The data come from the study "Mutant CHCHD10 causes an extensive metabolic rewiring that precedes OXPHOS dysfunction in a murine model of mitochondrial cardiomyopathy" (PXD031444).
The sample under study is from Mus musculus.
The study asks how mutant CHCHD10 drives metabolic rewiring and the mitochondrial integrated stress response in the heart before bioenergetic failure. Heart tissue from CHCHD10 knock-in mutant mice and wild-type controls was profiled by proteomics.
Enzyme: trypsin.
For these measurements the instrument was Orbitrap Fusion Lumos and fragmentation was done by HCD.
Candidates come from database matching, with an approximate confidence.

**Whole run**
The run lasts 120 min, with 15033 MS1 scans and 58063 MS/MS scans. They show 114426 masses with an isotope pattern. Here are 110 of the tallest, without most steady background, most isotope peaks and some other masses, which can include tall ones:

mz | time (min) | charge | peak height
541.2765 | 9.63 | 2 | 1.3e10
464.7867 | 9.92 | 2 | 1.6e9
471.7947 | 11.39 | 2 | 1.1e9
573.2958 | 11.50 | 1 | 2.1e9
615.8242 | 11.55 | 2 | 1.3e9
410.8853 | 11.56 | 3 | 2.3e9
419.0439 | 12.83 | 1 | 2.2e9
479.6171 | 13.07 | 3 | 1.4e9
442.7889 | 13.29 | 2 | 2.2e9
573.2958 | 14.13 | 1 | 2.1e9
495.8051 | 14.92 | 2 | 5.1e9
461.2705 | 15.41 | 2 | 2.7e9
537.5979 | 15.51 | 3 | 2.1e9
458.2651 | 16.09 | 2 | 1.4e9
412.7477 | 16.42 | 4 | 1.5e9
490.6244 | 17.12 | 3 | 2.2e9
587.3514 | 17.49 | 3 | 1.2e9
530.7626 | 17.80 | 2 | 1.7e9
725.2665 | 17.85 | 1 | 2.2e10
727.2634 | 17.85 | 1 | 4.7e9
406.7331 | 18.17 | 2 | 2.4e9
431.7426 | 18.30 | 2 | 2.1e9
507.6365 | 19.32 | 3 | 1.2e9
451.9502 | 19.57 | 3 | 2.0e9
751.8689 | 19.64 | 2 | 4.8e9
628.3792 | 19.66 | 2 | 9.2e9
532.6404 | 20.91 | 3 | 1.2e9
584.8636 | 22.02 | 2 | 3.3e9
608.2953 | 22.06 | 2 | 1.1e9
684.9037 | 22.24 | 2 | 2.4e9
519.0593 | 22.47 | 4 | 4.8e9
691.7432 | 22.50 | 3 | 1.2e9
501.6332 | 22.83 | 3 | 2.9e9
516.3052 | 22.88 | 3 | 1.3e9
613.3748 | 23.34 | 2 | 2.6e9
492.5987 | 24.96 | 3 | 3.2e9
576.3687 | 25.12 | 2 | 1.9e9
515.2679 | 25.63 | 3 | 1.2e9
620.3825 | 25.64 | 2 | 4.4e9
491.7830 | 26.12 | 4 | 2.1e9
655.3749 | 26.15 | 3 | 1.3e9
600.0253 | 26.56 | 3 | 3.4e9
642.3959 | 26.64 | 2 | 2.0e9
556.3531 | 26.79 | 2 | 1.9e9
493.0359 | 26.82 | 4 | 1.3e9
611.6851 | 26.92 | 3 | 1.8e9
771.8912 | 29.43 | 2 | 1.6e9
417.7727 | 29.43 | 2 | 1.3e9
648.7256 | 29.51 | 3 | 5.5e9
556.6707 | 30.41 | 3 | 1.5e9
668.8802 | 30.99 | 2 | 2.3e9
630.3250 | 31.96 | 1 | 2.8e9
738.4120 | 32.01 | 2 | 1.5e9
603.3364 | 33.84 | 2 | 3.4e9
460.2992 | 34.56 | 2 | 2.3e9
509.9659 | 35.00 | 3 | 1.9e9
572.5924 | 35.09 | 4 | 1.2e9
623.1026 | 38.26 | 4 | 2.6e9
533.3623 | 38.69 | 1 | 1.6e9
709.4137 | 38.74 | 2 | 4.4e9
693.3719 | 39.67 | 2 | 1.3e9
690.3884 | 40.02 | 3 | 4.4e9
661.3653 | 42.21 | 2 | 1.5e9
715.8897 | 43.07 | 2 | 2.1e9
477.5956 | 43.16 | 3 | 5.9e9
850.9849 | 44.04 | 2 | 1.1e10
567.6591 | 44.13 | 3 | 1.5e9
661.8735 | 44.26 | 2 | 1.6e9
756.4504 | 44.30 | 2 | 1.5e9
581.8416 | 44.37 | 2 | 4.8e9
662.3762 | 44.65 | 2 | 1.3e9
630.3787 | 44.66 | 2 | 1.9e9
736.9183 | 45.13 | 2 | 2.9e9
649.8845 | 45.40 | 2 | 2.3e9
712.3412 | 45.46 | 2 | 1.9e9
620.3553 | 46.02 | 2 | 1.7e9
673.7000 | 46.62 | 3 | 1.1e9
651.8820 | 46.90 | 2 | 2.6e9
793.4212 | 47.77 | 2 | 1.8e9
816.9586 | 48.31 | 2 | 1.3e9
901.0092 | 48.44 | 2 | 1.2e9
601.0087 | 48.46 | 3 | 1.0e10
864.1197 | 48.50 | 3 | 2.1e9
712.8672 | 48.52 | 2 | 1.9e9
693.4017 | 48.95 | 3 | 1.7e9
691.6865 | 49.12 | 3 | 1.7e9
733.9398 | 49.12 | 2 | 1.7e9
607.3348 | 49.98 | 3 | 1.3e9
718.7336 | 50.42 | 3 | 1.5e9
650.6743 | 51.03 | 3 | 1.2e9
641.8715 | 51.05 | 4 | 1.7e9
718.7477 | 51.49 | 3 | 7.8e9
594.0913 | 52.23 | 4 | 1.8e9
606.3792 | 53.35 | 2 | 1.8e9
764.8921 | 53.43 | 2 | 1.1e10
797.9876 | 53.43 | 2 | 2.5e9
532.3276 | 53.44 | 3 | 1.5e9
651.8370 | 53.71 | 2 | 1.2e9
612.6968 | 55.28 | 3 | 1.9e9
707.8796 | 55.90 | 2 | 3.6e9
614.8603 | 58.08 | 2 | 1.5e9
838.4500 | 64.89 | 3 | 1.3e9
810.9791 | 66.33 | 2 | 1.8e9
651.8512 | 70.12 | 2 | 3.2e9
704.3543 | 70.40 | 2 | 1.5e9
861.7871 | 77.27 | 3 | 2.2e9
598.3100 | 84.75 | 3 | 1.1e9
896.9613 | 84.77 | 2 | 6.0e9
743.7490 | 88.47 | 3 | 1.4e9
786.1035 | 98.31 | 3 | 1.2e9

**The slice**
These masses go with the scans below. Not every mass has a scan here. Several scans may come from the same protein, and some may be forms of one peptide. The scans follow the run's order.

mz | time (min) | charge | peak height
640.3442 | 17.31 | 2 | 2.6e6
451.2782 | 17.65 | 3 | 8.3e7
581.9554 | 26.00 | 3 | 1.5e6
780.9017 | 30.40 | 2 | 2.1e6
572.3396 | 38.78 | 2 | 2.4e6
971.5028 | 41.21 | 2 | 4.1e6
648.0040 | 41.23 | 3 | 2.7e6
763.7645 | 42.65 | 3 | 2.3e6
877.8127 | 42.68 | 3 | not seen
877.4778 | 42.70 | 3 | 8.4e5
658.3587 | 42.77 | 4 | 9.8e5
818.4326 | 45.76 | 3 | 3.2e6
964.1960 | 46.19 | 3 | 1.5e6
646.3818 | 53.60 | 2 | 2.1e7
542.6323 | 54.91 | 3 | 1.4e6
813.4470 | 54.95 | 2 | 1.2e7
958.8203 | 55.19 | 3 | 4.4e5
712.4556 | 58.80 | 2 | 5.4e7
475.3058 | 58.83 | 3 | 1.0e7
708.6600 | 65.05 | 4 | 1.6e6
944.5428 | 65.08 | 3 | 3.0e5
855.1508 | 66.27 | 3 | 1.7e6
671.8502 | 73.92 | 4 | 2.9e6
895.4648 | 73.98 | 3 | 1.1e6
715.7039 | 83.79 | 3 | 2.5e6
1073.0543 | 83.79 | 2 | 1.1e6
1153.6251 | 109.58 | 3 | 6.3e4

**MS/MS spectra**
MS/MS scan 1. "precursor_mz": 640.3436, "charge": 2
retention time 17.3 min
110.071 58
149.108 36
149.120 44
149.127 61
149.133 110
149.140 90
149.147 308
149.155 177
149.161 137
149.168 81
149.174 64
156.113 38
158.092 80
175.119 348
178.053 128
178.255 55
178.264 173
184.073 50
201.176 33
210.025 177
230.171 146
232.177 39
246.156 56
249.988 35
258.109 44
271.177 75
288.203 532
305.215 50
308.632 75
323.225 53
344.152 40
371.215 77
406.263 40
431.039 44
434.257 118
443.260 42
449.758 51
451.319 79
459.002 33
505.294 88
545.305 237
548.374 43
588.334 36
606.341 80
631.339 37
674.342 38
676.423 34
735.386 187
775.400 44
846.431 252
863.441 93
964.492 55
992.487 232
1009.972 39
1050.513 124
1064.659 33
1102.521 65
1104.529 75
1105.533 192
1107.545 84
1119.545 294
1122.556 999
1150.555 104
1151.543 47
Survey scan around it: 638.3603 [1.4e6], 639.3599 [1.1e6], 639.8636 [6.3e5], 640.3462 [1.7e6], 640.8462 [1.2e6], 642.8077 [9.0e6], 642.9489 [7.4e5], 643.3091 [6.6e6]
Match: [+304.2071]-EATEQEIR (99%)
Protein: RNA-binding protein 4B (Rbm4b, Q8VE92) (or a close relative)
Marked peaks:
y1+	175.119
y2+	288.203
y4+	545.305
y5+	674.342
y6+	775.400
y7+	846.431
b1+	434.257
b2+	505.294
b3+	606.341
b4+	735.386
b5+	863.441
b6+	992.487
y1-NH3+	158.092
y2-NH3+	271.177
b3-H2O+	588.334
a1+	406.263
a6+	964.492
p-H2O++	631.339
whole tag	305.215

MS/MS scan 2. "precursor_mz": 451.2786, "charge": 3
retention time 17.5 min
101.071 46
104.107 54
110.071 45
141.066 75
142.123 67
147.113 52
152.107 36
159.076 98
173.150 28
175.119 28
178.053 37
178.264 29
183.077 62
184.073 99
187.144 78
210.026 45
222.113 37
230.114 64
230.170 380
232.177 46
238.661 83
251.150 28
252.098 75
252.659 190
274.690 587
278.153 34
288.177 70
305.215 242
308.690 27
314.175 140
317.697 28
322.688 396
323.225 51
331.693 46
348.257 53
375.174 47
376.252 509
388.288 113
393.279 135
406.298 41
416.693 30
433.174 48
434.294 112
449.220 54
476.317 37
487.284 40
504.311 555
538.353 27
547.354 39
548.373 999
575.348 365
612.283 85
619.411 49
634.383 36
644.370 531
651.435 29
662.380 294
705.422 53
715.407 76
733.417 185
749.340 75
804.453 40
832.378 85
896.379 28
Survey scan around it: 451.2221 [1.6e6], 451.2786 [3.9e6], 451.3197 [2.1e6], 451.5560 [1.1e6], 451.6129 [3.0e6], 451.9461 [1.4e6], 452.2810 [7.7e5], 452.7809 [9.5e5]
Match: [+304.2071]-AQSAAAPK[+304.2071] (60%); alternatively [+304.2071]-AQASAPAK[+304.2071] (10%)
Marked peaks, assuming the first:
y2+	548.373
y2++	274.690
y3+	619.411
b1+	376.252
b2+	504.311
b4+	662.380
b5+	733.417
b6+	804.453
y1-NH3+	434.294
b2-NH3+	487.284
b4-H2O+	644.370
b5-H2O+	715.407
a1+	348.257
a2+	476.317
a4+	634.383
a5+	705.422
SA-H2O internal	141.066
SA internal	159.076
SAA internal	230.114
imm(Q)	101.071
whole tag	305.215

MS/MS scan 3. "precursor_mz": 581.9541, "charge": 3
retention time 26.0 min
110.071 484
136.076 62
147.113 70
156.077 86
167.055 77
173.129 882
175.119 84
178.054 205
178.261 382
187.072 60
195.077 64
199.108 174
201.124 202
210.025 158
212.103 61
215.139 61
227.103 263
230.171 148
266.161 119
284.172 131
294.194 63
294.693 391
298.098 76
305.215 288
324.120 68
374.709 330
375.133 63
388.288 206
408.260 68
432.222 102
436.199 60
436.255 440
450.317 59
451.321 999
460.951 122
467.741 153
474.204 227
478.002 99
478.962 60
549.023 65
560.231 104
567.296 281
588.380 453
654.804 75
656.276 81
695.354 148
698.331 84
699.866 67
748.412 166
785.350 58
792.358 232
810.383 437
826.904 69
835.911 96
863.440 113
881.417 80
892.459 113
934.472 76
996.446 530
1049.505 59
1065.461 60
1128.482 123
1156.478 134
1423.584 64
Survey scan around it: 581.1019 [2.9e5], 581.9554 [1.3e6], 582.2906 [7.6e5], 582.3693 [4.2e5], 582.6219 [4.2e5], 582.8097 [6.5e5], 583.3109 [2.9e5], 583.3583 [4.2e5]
Match: [+304.2071]-MMQDADC[+57.0215]HK[+304.2071] (99%)
Protein: Kelch-like protein 31 (Klhl31, Q8BWA5)
Marked peaks:
y1+	451.321
y2+	588.380
y2++	294.693
y3+	748.412
y3++	374.709
y4+	863.440
y4++	432.222
y5+	934.472
y5++	467.741
y6+	1049.505
y8++	654.804
b1+	436.255
b2+	567.296
b3+	695.354
b4+	810.383
b5+	881.417
b6+	996.446
b7+	1156.478
a1+	408.260
a7+	1128.482
DA internal	187.072
C[+57.0215]H internal	298.098
MQD internal	375.133
imm(H)	110.071
whole tag	305.215

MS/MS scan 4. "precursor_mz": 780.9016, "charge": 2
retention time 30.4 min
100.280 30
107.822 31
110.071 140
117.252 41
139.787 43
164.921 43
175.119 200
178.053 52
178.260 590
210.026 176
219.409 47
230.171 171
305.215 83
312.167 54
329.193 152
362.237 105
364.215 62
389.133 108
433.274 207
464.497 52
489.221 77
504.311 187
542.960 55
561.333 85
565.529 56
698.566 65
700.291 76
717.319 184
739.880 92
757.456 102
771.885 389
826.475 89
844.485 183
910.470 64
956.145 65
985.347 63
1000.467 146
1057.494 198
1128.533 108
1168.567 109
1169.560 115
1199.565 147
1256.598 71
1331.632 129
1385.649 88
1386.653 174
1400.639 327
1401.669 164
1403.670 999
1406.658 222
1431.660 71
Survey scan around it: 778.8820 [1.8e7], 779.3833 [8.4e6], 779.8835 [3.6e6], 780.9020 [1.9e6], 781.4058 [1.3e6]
Match: [+304.2071]-GAAGPVSPMC[+57.0215]PGR (99%)
Protein: Alpha-2-HS-glycoprotein (Ahsg, P29699)
Marked peaks:
y1+	175.119
y3+	329.193
y4+	489.221
y6+	717.319
y9+	1000.467
y10+	1057.494
y11+	1128.533
y12+	1199.565
b1+	362.237
b2+	433.274
b3+	504.311
b4+	561.333
b6+	757.456
b7+	844.485
y3-NH3+	312.167
y6-NH3+	700.291
b7-H2O+	826.475
PMC[+57.0215] internal	389.133
whole tag	305.215

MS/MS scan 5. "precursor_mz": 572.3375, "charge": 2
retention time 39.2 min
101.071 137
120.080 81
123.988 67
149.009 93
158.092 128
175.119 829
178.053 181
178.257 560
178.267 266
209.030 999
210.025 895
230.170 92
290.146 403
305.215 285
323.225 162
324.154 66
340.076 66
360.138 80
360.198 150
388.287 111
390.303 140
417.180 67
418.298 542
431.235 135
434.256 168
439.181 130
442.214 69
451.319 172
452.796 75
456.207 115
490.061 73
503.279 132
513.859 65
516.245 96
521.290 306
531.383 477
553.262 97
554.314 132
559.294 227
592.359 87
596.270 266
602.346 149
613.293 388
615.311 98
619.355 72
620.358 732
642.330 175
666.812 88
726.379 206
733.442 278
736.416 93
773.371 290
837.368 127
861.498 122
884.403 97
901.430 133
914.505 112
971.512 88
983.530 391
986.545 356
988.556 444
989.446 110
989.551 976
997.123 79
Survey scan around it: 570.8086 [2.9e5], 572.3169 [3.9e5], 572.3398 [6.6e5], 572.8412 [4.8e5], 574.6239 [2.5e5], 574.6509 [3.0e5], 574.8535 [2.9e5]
Match: [+304.2071]-ILPPEDR (98%)
Protein: NADH dehydrogenase [ubiquinone] 1 alpha subcomplex assembly factor 4 (Ndufaf4, Q9D1H6)
Marked peaks:
y1+	175.119
y2+	290.146
y4+	516.245
y5+	613.293
y6+	726.379
b1+	418.298
b2+	531.383
y1-NH3+	158.092
y5-NH3+	596.270
a1+	390.303
PPE internal	324.154
PPED internal	439.181
whole tag	305.215

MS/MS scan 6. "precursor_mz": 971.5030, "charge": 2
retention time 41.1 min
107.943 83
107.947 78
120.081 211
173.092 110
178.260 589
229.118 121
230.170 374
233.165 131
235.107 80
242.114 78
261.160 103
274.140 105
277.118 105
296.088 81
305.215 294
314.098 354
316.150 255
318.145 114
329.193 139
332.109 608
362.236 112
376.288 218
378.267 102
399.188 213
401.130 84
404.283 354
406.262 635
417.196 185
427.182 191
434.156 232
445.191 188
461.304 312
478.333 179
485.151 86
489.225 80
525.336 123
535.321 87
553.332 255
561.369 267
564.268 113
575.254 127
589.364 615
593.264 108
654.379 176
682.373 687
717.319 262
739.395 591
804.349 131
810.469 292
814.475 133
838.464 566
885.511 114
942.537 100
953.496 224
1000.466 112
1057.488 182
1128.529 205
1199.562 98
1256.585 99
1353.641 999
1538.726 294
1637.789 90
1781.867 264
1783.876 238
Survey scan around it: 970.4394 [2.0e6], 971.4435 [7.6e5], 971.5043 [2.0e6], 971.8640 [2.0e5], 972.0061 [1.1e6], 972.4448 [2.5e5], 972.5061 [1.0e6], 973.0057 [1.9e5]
Compared with scan 4, this peptide measures about 381.20 Da heavier. The peaks in common include that scan's y3+, y4+, y6+, y9+, y10+, y11+ and y12+. Moved by the same mass: that scan's b2+ to 814.475 (b6+ here), b3+ to 885.511 (b7+ here), b4+ to 942.537 (b8+ here).
Match: [+304.2071]-VGQPGAAGPVSPMC[+57.0215]PGR (99%)
Protein: Alpha-2-HS-glycoprotein (Ahsg, P29699)
Marked peaks:
y3+	329.193
y4+	489.225
y6+	717.319
y7+	804.349
y9+	1000.466
y10+	1057.488
y11+	1128.529
y12+	1199.562
y13+	1256.585
y14+	1353.641
y16+	1538.726
b1+	404.283
b2+	461.304
b3+	589.364
b6+	814.475
b7+	885.511
b8+	942.537
a1+	376.288
a3+	561.369
whole tag	305.215

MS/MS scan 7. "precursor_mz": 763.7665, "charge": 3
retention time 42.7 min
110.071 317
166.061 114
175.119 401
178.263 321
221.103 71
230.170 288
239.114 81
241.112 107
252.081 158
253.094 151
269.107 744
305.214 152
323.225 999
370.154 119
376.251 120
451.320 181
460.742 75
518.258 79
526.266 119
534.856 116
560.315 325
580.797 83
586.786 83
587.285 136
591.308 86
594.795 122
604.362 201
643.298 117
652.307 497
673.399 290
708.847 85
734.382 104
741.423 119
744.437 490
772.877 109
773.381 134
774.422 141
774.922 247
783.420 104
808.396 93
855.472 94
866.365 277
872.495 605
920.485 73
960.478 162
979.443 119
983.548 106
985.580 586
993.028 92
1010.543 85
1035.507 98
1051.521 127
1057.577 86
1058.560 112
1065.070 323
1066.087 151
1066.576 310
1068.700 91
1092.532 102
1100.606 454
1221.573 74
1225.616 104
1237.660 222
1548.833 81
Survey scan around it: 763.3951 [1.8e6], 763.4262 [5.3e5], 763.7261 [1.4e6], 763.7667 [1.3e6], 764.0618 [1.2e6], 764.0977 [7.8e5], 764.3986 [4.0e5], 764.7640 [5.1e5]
Match: [+304.2071]-GNDC[+57.0215]DLLEGQK[+304.2071]K[+304.2071] (90%)
Protein: Protein odr-4 homolog (Odr4, Q4PJX1)
Marked peaks:
y1+	451.320
y4+	1068.700
y4++	534.856
b3+	591.308
b5+	866.365
b6+	979.443
b7+	1092.532
b8+	1221.573
whole tag	305.214
Further peaks fit a co-eluting peptide: [+304.2071]-MHTTFEHDIQALGTQVR (3+), giving y1+ 175.119, y5+ 560.315, y6+ 673.399, y7+ 744.437, y8+ 872.495, y9+ 985.580, b6+ 1051.521, y10+ 1100.606, y11+ 1237.660

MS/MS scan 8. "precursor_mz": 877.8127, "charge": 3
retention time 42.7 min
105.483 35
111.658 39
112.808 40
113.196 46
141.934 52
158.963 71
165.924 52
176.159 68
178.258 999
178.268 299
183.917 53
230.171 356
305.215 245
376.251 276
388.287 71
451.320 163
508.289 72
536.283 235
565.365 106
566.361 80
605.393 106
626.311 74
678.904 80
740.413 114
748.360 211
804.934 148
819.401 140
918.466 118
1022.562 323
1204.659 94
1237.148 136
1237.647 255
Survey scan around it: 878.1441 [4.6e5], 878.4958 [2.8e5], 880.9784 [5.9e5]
Match: [+304.2071]-AC[+57.0215]PDAVEK[+304.2071]EPC[+57.0215]SLNK[+304.2071] via the M+1 peak (99%)
Protein: Thrombospondin type-1 domain-containing protein 7A (Thsd7a, Q69ZU6)
Marked peaks:
y1+	451.320
y2+	565.365
y6+	1022.562
b1+	376.251
b2+	536.283
b4+	748.360
b5+	819.401
b6+	918.466
b8++	740.413
b9++	804.934
a2+	508.289
whole tag	305.215

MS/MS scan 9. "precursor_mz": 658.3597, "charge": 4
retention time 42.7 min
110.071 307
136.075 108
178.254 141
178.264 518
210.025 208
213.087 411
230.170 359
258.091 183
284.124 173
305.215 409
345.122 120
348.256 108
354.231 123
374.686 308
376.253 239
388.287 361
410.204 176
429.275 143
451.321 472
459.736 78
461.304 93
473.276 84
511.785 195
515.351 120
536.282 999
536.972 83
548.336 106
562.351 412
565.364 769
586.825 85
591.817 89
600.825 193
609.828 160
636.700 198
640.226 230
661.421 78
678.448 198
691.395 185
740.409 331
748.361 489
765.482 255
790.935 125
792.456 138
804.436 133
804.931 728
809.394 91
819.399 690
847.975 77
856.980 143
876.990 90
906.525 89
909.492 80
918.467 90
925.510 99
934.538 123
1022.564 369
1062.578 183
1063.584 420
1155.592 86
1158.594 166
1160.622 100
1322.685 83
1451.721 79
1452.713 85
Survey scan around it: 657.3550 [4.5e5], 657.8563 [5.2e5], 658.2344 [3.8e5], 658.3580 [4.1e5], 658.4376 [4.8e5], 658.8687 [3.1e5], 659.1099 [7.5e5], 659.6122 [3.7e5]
Match: [+304.2071]-AC[+57.0215]PDAVEK[+304.2071]EPC[+57.0215]SLNK[+304.2071] (99%)
Protein: Thrombospondin type-1 domain-containing protein 7A (Thsd7a, Q69ZU6)
Marked peaks:
y1+	451.321
y2+	565.364
y3+	678.448
y4+	765.482
y5+	925.510
y6+	1022.564
y6++	511.785
y8++	792.456
y9++	856.980
b1+	376.253
b2+	536.282
b4+	748.361
b5+	819.399
b6+	918.467
b8++	740.409
b9++	804.931
y2-NH3+	548.336
y3-NH3+	661.421
y9-H2O++	847.975
a1+	348.256
PD internal	213.087
C[+57.0215]P internal	258.091
PDA internal	284.124
PC[+57.0215]S internal	345.122
EK[+304.2071] internal	562.351
EK[+304.2071]E internal	691.395
whole tag	305.215

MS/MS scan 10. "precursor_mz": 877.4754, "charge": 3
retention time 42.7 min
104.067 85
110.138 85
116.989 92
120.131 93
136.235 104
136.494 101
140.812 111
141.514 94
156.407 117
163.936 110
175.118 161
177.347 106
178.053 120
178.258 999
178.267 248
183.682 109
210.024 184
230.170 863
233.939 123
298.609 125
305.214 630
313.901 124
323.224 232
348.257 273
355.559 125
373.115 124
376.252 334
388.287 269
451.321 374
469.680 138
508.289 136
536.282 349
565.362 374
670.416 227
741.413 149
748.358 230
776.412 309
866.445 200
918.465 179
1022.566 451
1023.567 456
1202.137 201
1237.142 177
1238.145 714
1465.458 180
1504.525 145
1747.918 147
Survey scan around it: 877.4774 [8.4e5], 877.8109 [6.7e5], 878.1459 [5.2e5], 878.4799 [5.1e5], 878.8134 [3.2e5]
Same neutral mass as scan 9, in a different charge state and at about the same time. Recurring here: scan 9's b1+, b2+, b4+, b6+, y1+, y2+ and y6+.
Match: [+304.2071]-AC[+57.0215]PDAVEK[+304.2071]EPC[+57.0215]SLNK[+304.2071] (99%)
Protein: Thrombospondin type-1 domain-containing protein 7A (Thsd7a, Q69ZU6)
Marked peaks:
y1+	451.321
y2+	565.362
y6+	1022.566
b1+	376.252
b2+	536.282
b4+	748.358
b6+	918.465
a1+	348.257
a2+	508.289
C[+57.0215]PD internal	373.115
whole tag	305.214
y6+ 13C	1023.567

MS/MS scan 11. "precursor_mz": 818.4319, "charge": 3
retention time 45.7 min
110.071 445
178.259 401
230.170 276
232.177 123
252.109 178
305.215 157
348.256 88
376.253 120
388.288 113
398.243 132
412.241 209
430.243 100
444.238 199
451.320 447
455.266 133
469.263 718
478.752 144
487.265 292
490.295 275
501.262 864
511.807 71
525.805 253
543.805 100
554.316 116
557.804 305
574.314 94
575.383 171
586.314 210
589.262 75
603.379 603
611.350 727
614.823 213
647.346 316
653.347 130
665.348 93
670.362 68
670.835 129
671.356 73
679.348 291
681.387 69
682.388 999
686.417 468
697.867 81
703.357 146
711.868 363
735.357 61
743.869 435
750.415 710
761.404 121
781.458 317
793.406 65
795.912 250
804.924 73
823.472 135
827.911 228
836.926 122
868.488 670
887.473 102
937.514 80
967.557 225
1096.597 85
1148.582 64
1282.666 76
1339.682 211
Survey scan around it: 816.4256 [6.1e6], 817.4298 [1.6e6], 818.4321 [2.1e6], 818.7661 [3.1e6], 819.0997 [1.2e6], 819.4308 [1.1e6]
Match: [+304.2071]-ANLM[+15.9949]HNLGGEEVSVAC[+57.0215]K[+304.2071] (99%)
Protein: Alpha-2-HS-glycoprotein (Ahsg, P29699)
Marked peaks:
y1+	451.320
y2+	611.350
y3+	682.388
y4+	781.458
y5+	868.488
y6+	967.557
y7+	1096.597
y9+	1282.666
y10+	1339.682
b1+	376.253
b2+	490.295
b3+	603.379
b4+	750.415
b5+	887.473
b5++	444.238
b6++	501.262
b7++	557.804
b8++	586.314
b9++	614.823
b10++	679.348
b11++	743.869
b12++	793.406
b13++	836.926
b4-CH4SO+	686.417
b5-CH4SO+	823.472
b6-CH4SO+	937.514
b10-NH3++	670.835
b11-NH3++	735.357
b13-H2O++	827.911
a1+	348.256
a3+	575.383
HN internal	252.109
imm(H)	110.071
whole tag	305.215

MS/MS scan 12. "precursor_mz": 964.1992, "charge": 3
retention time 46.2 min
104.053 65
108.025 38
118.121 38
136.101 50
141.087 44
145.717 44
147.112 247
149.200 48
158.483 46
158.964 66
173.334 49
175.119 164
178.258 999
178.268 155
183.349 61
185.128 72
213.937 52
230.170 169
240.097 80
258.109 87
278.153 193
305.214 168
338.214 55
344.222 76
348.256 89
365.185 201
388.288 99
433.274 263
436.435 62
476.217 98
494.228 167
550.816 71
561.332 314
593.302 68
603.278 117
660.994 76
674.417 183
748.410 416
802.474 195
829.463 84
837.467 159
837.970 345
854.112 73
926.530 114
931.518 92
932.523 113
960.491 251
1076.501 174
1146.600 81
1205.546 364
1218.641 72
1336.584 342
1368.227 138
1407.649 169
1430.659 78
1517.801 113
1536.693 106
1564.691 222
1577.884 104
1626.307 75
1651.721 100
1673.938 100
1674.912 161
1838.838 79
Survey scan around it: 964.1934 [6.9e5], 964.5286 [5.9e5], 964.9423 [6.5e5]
Match: [+304.2071]-QQLQEQSAPPSK[+304.2071]PDGQLQFR (99%)
Protein: Nucleobindin-1 (Nucb1, Q02819)
Marked peaks:
y1+	175.119
y6+	748.410
y8+	960.491
y12+	1673.938
y12++	837.467
b1+	433.274
b2+	561.332
b3+	674.417
b4+	802.474
b5+	931.518
b7+	1146.600
PPSK[+304.2071]PD internal	926.530
whole tag	305.214

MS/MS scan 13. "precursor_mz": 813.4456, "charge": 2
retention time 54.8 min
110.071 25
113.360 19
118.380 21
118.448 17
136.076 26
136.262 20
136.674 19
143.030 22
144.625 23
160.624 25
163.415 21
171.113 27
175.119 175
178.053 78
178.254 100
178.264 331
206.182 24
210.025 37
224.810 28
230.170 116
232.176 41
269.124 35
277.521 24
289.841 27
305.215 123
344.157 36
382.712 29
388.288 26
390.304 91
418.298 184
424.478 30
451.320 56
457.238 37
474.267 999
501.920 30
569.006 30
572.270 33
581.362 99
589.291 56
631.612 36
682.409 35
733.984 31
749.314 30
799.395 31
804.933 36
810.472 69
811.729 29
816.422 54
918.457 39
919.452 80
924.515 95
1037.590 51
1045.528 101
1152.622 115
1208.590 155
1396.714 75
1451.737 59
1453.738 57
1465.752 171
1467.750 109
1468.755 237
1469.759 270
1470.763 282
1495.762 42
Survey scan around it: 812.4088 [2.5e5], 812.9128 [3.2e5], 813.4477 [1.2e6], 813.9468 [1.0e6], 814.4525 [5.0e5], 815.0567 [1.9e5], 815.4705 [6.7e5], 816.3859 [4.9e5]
Match: [+304.2071]-LYTQNIDGLER (99%)
Protein: NAD-dependent protein deacetylase sirtuin-3 (Sirt3, Q8R104)
Marked peaks:
y1+	175.119
y4+	474.267
y5+	589.291
y7+	816.422
y9+	1045.528
y10+	1208.590
b1+	418.298
b2+	581.362
b3+	682.409
b4+	810.472
b5+	924.515
b6+	1037.590
b7+	1152.622
y4-NH3+	457.238
y5-NH3+	572.270
y7-NH3+	799.395
a1+	390.304
p-NH3++	804.933
GL internal	171.113
TQN internal	344.157
imm(Y)	136.076
whole tag	305.215

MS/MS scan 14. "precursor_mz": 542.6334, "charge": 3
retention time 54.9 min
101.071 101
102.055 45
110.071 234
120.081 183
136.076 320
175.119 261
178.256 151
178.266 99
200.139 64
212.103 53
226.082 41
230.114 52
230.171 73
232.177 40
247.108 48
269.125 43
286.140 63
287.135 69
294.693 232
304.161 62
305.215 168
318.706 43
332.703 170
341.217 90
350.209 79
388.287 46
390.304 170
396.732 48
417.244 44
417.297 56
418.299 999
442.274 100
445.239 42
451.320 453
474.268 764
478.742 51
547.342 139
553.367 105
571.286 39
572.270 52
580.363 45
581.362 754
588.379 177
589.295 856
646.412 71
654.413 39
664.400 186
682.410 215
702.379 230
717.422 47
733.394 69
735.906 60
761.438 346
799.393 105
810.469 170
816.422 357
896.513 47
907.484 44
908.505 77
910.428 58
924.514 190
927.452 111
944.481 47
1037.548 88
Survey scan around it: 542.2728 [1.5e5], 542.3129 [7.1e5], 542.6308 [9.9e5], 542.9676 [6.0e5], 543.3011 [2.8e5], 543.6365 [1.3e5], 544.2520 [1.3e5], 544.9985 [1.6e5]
The same neutral mass as scan 13, at another charge and at about the same time. Recurring here: scan 13's b2+, b3+, b4+, b5+, y1+, y4+, y5+ and y7+.
Match: [+304.2071]-LYTQNIDGLER (99%)
Protein: NAD-dependent protein deacetylase sirtuin-3 (Sirt3, Q8R104)
Marked peaks:
y1+	175.119
y2+	304.161
y3+	417.244
y4+	474.268
y5+	589.295
y6+	702.379
y7+	816.422
y8+	944.481
b1+	418.299
b2+	581.362
b3+	682.410
b4+	810.469
b5+	924.514
y2-NH3+	287.135
y5-H2O+	571.286
y5-NH3+	572.270
y7-NH3+	799.393
y8-NH3+	927.452
b3-H2O+	664.400
b5-NH3+	907.484
a1+	390.304
a2+	553.367
a3+	654.413
a5+	896.513
TQ-H2O internal	212.103
TQ internal	230.114
IDG internal	286.140
imm(Q)	101.071
imm(E)	102.055
imm(Y)	136.076
whole tag	305.215
Further peaks fit a co-eluting peptide: [+304.2071]-LEVDFEHK[+304.2071] (3+), giving y1+ 451.320, b2+ 547.342, y2+ 588.379, b3+ 646.412, y3+ 717.422, b4+ 761.438, b5+ 908.505, b6+ 1037.548

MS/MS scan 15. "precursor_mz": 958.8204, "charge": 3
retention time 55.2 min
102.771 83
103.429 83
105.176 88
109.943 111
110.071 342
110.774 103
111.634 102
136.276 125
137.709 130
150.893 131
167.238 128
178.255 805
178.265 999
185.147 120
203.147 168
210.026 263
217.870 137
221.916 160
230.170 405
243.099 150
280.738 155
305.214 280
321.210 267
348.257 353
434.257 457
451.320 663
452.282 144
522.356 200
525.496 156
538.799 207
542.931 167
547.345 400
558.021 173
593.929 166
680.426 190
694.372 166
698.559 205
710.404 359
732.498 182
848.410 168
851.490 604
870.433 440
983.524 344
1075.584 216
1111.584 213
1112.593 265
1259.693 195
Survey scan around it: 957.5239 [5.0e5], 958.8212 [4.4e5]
Match: [+304.2071]-EIYC[+57.0215]IQTNDNMLSHGNTQK[+304.2071] (99%)
Protein: Thrombospondin type-1 domain-containing protein 7A (Thsd7a, Q69ZU6)
Marked peaks:
y1+	451.320
y3+	680.426
y5+	851.490
y7+	1075.584
b1+	434.257
b2+	547.345
b3+	710.404
b4+	870.433
b5+	983.524
b6+	1111.584
imm(H)	110.071
whole tag	305.214
b6+ 13C	1112.593

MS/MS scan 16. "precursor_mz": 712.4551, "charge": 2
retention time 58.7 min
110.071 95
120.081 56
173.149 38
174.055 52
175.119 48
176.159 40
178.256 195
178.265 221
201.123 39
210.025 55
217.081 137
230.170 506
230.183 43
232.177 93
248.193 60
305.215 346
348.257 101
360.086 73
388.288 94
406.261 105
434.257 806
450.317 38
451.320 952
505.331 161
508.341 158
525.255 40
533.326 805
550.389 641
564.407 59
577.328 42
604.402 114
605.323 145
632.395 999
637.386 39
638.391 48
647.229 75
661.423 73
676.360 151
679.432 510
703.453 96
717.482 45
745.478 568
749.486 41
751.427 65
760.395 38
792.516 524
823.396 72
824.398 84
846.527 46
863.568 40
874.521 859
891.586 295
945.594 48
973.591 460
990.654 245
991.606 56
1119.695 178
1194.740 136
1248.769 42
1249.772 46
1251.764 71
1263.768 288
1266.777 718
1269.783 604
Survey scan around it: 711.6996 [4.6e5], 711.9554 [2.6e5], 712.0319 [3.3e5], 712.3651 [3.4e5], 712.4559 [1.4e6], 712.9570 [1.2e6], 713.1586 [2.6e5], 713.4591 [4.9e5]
Match: [+304.2071]-EVVLEVK[+304.2071] (99%)
Protein: Alpha-1-syntrophin (Snta1, Q61234)
Marked peaks:
y1+	451.320
y2+	550.389
y3+	679.432
y4+	792.516
y5+	891.586
y6+	990.654
b1+	434.257
b2+	533.326
b3+	632.395
b4+	745.478
b5+	874.521
b6+	973.591
y3-H2O+	661.423
a1+	406.261
a2+	505.331
a3+	604.402
a4+	717.482
a5+	846.527
a6+	945.594
p-H2O++	703.453
whole tag	305.215

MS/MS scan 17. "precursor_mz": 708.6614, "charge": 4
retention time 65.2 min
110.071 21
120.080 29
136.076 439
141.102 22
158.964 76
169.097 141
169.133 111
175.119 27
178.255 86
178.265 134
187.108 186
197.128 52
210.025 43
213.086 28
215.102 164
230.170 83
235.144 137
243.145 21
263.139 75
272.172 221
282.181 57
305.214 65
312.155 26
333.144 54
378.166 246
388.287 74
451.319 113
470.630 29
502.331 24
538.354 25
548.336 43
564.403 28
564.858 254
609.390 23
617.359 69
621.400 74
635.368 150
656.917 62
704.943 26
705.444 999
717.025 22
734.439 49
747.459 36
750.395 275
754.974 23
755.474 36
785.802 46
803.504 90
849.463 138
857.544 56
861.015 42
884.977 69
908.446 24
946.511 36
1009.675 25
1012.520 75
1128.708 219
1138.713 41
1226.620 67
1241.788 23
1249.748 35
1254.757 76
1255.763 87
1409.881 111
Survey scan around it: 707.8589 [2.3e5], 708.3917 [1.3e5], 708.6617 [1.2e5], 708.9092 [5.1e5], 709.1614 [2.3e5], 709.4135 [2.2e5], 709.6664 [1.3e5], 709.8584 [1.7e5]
Match: DVYVDSK[+304.2071]DPVPALPVK[+304.2071]VEPR (99%)
Protein: NADH dehydrogenase [ubiquinone] 1 alpha subcomplex assembly factor 4 (Ndufaf4, Q9D1H6)
Marked peaks:
y1+	175.119
y2+	272.172
y7+	1128.708
y7++	564.858
y8+	1241.788
y8++	621.400
y9++	656.917
y10+	1409.881
y10++	705.444
y10+++	470.630
y11++	754.974
y12++	803.504
y13++	861.015
y15+++	747.459
y16+++	785.802
b2+	215.102
b3+	378.166
b8+	1226.620
a2+	187.108
PA-CO internal	141.102
PA internal	169.097
PV-CO internal	169.133
PV internal	197.128
DP internal	213.086
VY-CO internal	235.144
VY internal	263.139
PAL internal	282.181
DPV internal	312.155
K[+304.2071]D internal	548.336
DSK[+304.2071]-H2O internal	617.359
DSK[+304.2071] internal	635.368
VDSK[+304.2071] internal	734.439
DSK[+304.2071]D internal	750.395
PVK[+304.2071]VE internal	857.544
imm(Y)	136.076
whole tag	305.214
y11++ 13C	755.474

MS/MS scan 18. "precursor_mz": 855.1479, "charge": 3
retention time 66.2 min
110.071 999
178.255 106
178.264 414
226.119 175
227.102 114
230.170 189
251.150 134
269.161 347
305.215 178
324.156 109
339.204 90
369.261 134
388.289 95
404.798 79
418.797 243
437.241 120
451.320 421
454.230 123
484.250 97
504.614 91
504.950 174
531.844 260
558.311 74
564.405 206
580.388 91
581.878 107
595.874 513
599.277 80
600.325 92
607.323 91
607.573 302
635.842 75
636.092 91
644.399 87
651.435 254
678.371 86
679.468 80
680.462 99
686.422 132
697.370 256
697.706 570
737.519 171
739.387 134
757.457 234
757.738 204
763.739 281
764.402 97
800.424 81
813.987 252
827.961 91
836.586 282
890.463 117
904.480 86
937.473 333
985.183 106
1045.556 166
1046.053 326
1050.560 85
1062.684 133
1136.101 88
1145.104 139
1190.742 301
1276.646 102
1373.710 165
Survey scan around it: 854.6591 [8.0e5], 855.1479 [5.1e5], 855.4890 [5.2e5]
Match: [+304.2071]-K[+304.2071]VPEQPPELPQLDSQHL (99%)
Protein: Nucleobindin-1 (Nucb1, Q02819)
Marked peaks:
y2+	269.161
y4+	484.250
y5+	599.277
y8+	937.473
y9+	1050.560
y11+	1276.646
y12+	1373.710
b1+	737.519
b1++	369.261
b2+	836.586
b2++	418.797
b4+	1062.684
b4++	531.844
b5+	1190.742
b5++	595.874
b6++	644.399
b8++	757.457
b9++	813.987
y2-H2O+	251.150
QP internal	226.119
PE internal	227.102
PPE internal	324.156
LPQ internal	339.204
PPEL internal	437.241
VPEQ internal	454.230
imm(H)	110.071
whole tag	305.215

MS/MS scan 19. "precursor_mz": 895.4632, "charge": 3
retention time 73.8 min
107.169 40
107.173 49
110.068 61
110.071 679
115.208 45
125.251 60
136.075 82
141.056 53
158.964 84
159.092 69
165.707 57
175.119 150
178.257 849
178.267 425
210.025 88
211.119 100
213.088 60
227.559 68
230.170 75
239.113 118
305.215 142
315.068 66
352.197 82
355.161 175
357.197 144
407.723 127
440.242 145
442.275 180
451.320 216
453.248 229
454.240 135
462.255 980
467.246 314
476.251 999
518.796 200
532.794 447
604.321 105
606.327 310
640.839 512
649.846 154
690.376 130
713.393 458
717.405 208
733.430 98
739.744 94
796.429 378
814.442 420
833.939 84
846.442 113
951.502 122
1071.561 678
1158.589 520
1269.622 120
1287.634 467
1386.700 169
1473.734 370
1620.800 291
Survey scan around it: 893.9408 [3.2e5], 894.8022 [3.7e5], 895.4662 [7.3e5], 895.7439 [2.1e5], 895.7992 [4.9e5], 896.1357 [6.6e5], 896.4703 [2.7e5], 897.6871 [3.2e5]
Match: [+304.2071]-HGVDTHLFSVESPQELAAWTR (99%)
Protein: Alpha-1-syntrophin (Snta1, Q61234)
Marked peaks:
y1+	175.119
y5+	604.321
y6+	717.405
y7+	846.442
y9+	1071.561
y10+	1158.589
y11+	1287.634
y12+	1386.700
y13+	1473.734
y14+	1620.800
b1+	442.275
b4+	713.393
b4++	357.197
b5+	814.442
b5++	407.723
b6+	951.502
b6++	476.251
b7++	532.794
b8++	606.327
b9++	649.846
y11-H2O+	1269.622
b5-H2O+	796.429
b6-H2O++	467.246
b9-H2O++	640.839
b10-H2O++	690.376
TH-CO internal	211.119
TH internal	239.113
THL internal	352.197
PQE internal	355.161
imm(H)	110.071
imm(W)	159.092
whole tag	305.215

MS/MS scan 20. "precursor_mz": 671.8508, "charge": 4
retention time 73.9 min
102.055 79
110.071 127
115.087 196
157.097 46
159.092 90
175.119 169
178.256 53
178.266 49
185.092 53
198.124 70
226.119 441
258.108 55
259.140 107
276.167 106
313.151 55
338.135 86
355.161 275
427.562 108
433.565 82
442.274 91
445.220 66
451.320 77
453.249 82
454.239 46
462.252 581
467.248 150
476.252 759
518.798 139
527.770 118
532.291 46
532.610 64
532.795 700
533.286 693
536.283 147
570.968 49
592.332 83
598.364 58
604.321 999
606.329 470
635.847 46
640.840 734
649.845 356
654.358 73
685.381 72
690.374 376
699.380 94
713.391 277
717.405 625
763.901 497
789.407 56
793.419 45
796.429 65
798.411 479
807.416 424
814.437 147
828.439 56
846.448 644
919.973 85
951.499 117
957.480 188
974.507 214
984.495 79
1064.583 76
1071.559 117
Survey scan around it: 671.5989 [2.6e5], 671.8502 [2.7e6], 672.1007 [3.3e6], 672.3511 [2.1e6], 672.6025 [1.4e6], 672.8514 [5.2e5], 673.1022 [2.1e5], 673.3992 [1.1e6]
The same neutral mass as scan 19, at another charge and at about the same time. Recurring here: scan 19's b7++, b8++, b9++, y1+, y5+, y6+, y7+ and y9+.
Match: [+304.2071]-HGVDTHLFSVESPQELAAWTR (99%)
Protein: Alpha-1-syntrophin (Snta1, Q61234)
Marked peaks:
y1+	175.119
y2+	276.167
y4+	533.286
y5+	604.321
y6+	717.405
y7+	846.448
y8+	974.507
y9+	1071.559
y9++	536.283
b1+	442.274
b3+	598.364
b4+	713.391
b5+	814.437
b6+	951.499
b6++	476.252
b7+	1064.583
b7++	532.795
b8++	606.329
b9++	649.845
b9+++	433.565
b10++	699.380
b11++	763.901
b12++	807.416
b13+++	570.968
b14++	919.973
b15++	984.495
y2-NH3+	259.140
y3-NH3+	445.220
y7-H2O+	828.439
y8-NH3+	957.480
y9-NH3++	527.770
b5-H2O+	796.429
b6-H2O++	467.248
b9-H2O++	640.840
b10-H2O++	690.374
b12-H2O++	798.411
GV internal	157.097
SP internal	185.092
PQ-CO internal	198.124
PQ internal	226.119
QE internal	258.108
SPQ internal	313.151
PQE internal	355.161
imm(E)	102.055
imm(H)	110.071
imm(W)	159.092

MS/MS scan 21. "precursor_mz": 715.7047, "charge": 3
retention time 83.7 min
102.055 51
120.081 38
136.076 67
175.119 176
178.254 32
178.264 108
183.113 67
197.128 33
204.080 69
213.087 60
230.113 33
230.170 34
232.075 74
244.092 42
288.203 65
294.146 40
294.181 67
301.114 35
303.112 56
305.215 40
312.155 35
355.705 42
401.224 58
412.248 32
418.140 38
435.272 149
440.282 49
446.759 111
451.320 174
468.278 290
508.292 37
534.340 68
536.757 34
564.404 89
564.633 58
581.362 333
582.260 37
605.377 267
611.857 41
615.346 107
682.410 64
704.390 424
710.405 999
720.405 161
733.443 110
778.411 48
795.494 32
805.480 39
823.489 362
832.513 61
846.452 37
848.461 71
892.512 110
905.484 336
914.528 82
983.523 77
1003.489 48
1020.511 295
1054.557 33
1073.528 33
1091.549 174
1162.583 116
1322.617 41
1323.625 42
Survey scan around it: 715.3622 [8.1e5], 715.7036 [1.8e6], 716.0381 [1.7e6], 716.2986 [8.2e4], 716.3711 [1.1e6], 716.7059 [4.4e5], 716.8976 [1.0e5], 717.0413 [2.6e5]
Match: [+304.2071]-YLEIC[+57.0215]AADGQDAVFLR (99%)
Protein: Alpha-1-syntrophin (Snta1, Q61234)
Marked peaks:
y1+	175.119
y2+	288.203
y3+	435.272
y4+	534.340
y5+	605.377
y6+	720.405
y7+	848.461
y8+	905.484
y9+	1020.511
y10+	1091.549
y11+	1162.583
y12+	1322.617
b1+	468.278
b2+	581.362
b3+	710.405
b4+	823.489
b5+	983.523
b6+	1054.557
y9-NH3+	1003.489
y10-H2O+	1073.528
b4-H2O+	805.480
a1+	440.282
a3+	682.410
a4+	795.494
C[+57.0215]A-CO internal	204.080
C[+57.0215]A internal	232.075
QD internal	244.092
DGQ internal	301.114
C[+57.0215]AA internal	303.112
C[+57.0215]AAD internal	418.140
imm(E)	102.055
imm(F)	120.081
imm(Y)	136.076
whole tag	305.215
y12+ 13C	1323.625

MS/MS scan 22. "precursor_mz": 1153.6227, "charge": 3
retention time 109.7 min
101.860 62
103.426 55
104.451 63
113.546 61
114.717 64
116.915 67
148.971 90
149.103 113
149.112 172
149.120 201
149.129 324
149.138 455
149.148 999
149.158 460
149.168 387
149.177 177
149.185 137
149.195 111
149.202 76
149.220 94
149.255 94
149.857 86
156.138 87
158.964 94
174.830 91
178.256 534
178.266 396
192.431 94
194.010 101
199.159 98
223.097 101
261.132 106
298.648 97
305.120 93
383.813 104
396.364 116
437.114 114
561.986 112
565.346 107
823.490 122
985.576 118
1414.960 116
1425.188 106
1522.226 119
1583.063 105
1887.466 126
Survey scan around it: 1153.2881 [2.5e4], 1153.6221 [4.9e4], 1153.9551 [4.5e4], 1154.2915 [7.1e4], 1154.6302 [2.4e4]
Match: no confident match

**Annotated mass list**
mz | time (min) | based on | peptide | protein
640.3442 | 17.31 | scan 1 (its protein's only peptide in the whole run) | [+304.2071]-EATEQEIR | Rbm4b (or a close relative) (rests on one peptide)
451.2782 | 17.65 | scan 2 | [+304.2071]-AQSAAAPK[+304.2071] (uncertain) | -
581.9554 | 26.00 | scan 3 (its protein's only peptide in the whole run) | [+304.2071]-MMQDADC[+57.0215]HK[+304.2071] | Klhl31 (rests on one peptide)
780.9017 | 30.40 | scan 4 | [+304.2071]-GAAGPVSPMC[+57.0215]PGR | Ahsg
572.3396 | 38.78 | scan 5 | [+304.2071]-ILPPEDR | Ndufaf4
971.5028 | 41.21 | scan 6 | [+304.2071]-VGQPGAAGPVSPMC[+57.0215]PGR | Ahsg
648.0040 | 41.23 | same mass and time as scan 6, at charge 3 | [+304.2071]-VGQPGAAGPVSPMC[+57.0215]PGR | Ahsg
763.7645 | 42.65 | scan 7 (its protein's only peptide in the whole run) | [+304.2071]-GNDC[+57.0215]DLLEGQK[+304.2071]K[+304.2071] | Odr4 (rests on one peptide)
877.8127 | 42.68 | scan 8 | [+304.2071]-AC[+57.0215]PDAVEK[+304.2071]EPC[+57.0215]SLNK[+304.2071] via the M+1 peak | Thsd7a
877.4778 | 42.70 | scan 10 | [+304.2071]-AC[+57.0215]PDAVEK[+304.2071]EPC[+57.0215]SLNK[+304.2071] | Thsd7a
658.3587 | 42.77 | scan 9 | [+304.2071]-AC[+57.0215]PDAVEK[+304.2071]EPC[+57.0215]SLNK[+304.2071] | Thsd7a
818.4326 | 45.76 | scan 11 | [+304.2071]-ANLM[+15.9949]HNLGGEEVSVAC[+57.0215]K[+304.2071] | Ahsg
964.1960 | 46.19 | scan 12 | [+304.2071]-QQLQEQSAPPSK[+304.2071]PDGQLQFR | Nucb1
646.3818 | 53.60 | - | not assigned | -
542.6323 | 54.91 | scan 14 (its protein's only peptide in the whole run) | [+304.2071]-LYTQNIDGLER | Sirt3 (rests on one peptide)
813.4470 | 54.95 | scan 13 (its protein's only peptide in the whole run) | [+304.2071]-LYTQNIDGLER | Sirt3 (rests on one peptide)
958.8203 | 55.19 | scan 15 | [+304.2071]-EIYC[+57.0215]IQTNDNMLSHGNTQK[+304.2071] | Thsd7a
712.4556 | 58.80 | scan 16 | [+304.2071]-EVVLEVK[+304.2071] | Snta1
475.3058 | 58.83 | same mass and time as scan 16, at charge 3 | [+304.2071]-EVVLEVK[+304.2071] | Snta1
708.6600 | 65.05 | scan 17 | DVYVDSK[+304.2071]DPVPALPVK[+304.2071]VEPR | Ndufaf4
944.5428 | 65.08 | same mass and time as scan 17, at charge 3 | DVYVDSK[+304.2071]DPVPALPVK[+304.2071]VEPR | Ndufaf4
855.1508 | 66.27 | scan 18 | [+304.2071]-K[+304.2071]VPEQPPELPQLDSQHL | Nucb1
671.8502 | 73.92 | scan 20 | [+304.2071]-HGVDTHLFSVESPQELAAWTR | Snta1
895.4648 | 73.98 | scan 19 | [+304.2071]-HGVDTHLFSVESPQELAAWTR | Snta1
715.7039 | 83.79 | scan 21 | [+304.2071]-YLEIC[+57.0215]AADGQDAVFLR | Snta1
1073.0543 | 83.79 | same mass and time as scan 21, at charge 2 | [+304.2071]-YLEIC[+57.0215]AADGQDAVFLR | Snta1
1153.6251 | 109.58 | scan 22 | not assigned | -

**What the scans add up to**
- Scans 4, 6 and 11: 3 peptides of Alpha-2-HS-glycoprotein (Ahsg, P29699). These scans cover residues 232-248 and 323-339 of its 345 residues.
- Scans 5 and 17: 2 peptides of NADH dehydrogenase [ubiquinone] 1 alpha subcomplex assembly factor 4 (Ndufaf4, Q9D1H6). These scans cover residues 67-86 and 161-167 of its 173 residues.
- Scans 8, 9, 10 and 15: 2 peptides of Thrombospondin type-1 domain-containing protein 7A (Thsd7a, Q69ZU6). These scans cover residues 452-470 and 1191-1205 of its 1645 residues.
- Scans 12 and 18: 2 peptides of Nucleobindin-1 (Nucb1, Q02819). These scans cover residues 400-419 and 443-459 of its 459 residues.
- Scans 16, 19, 20 and 21: 3 peptides of Alpha-1-syntrophin (Snta1, Q61234). These scans cover residues 155-161, 229-244 and 372-392 of its 503 residues.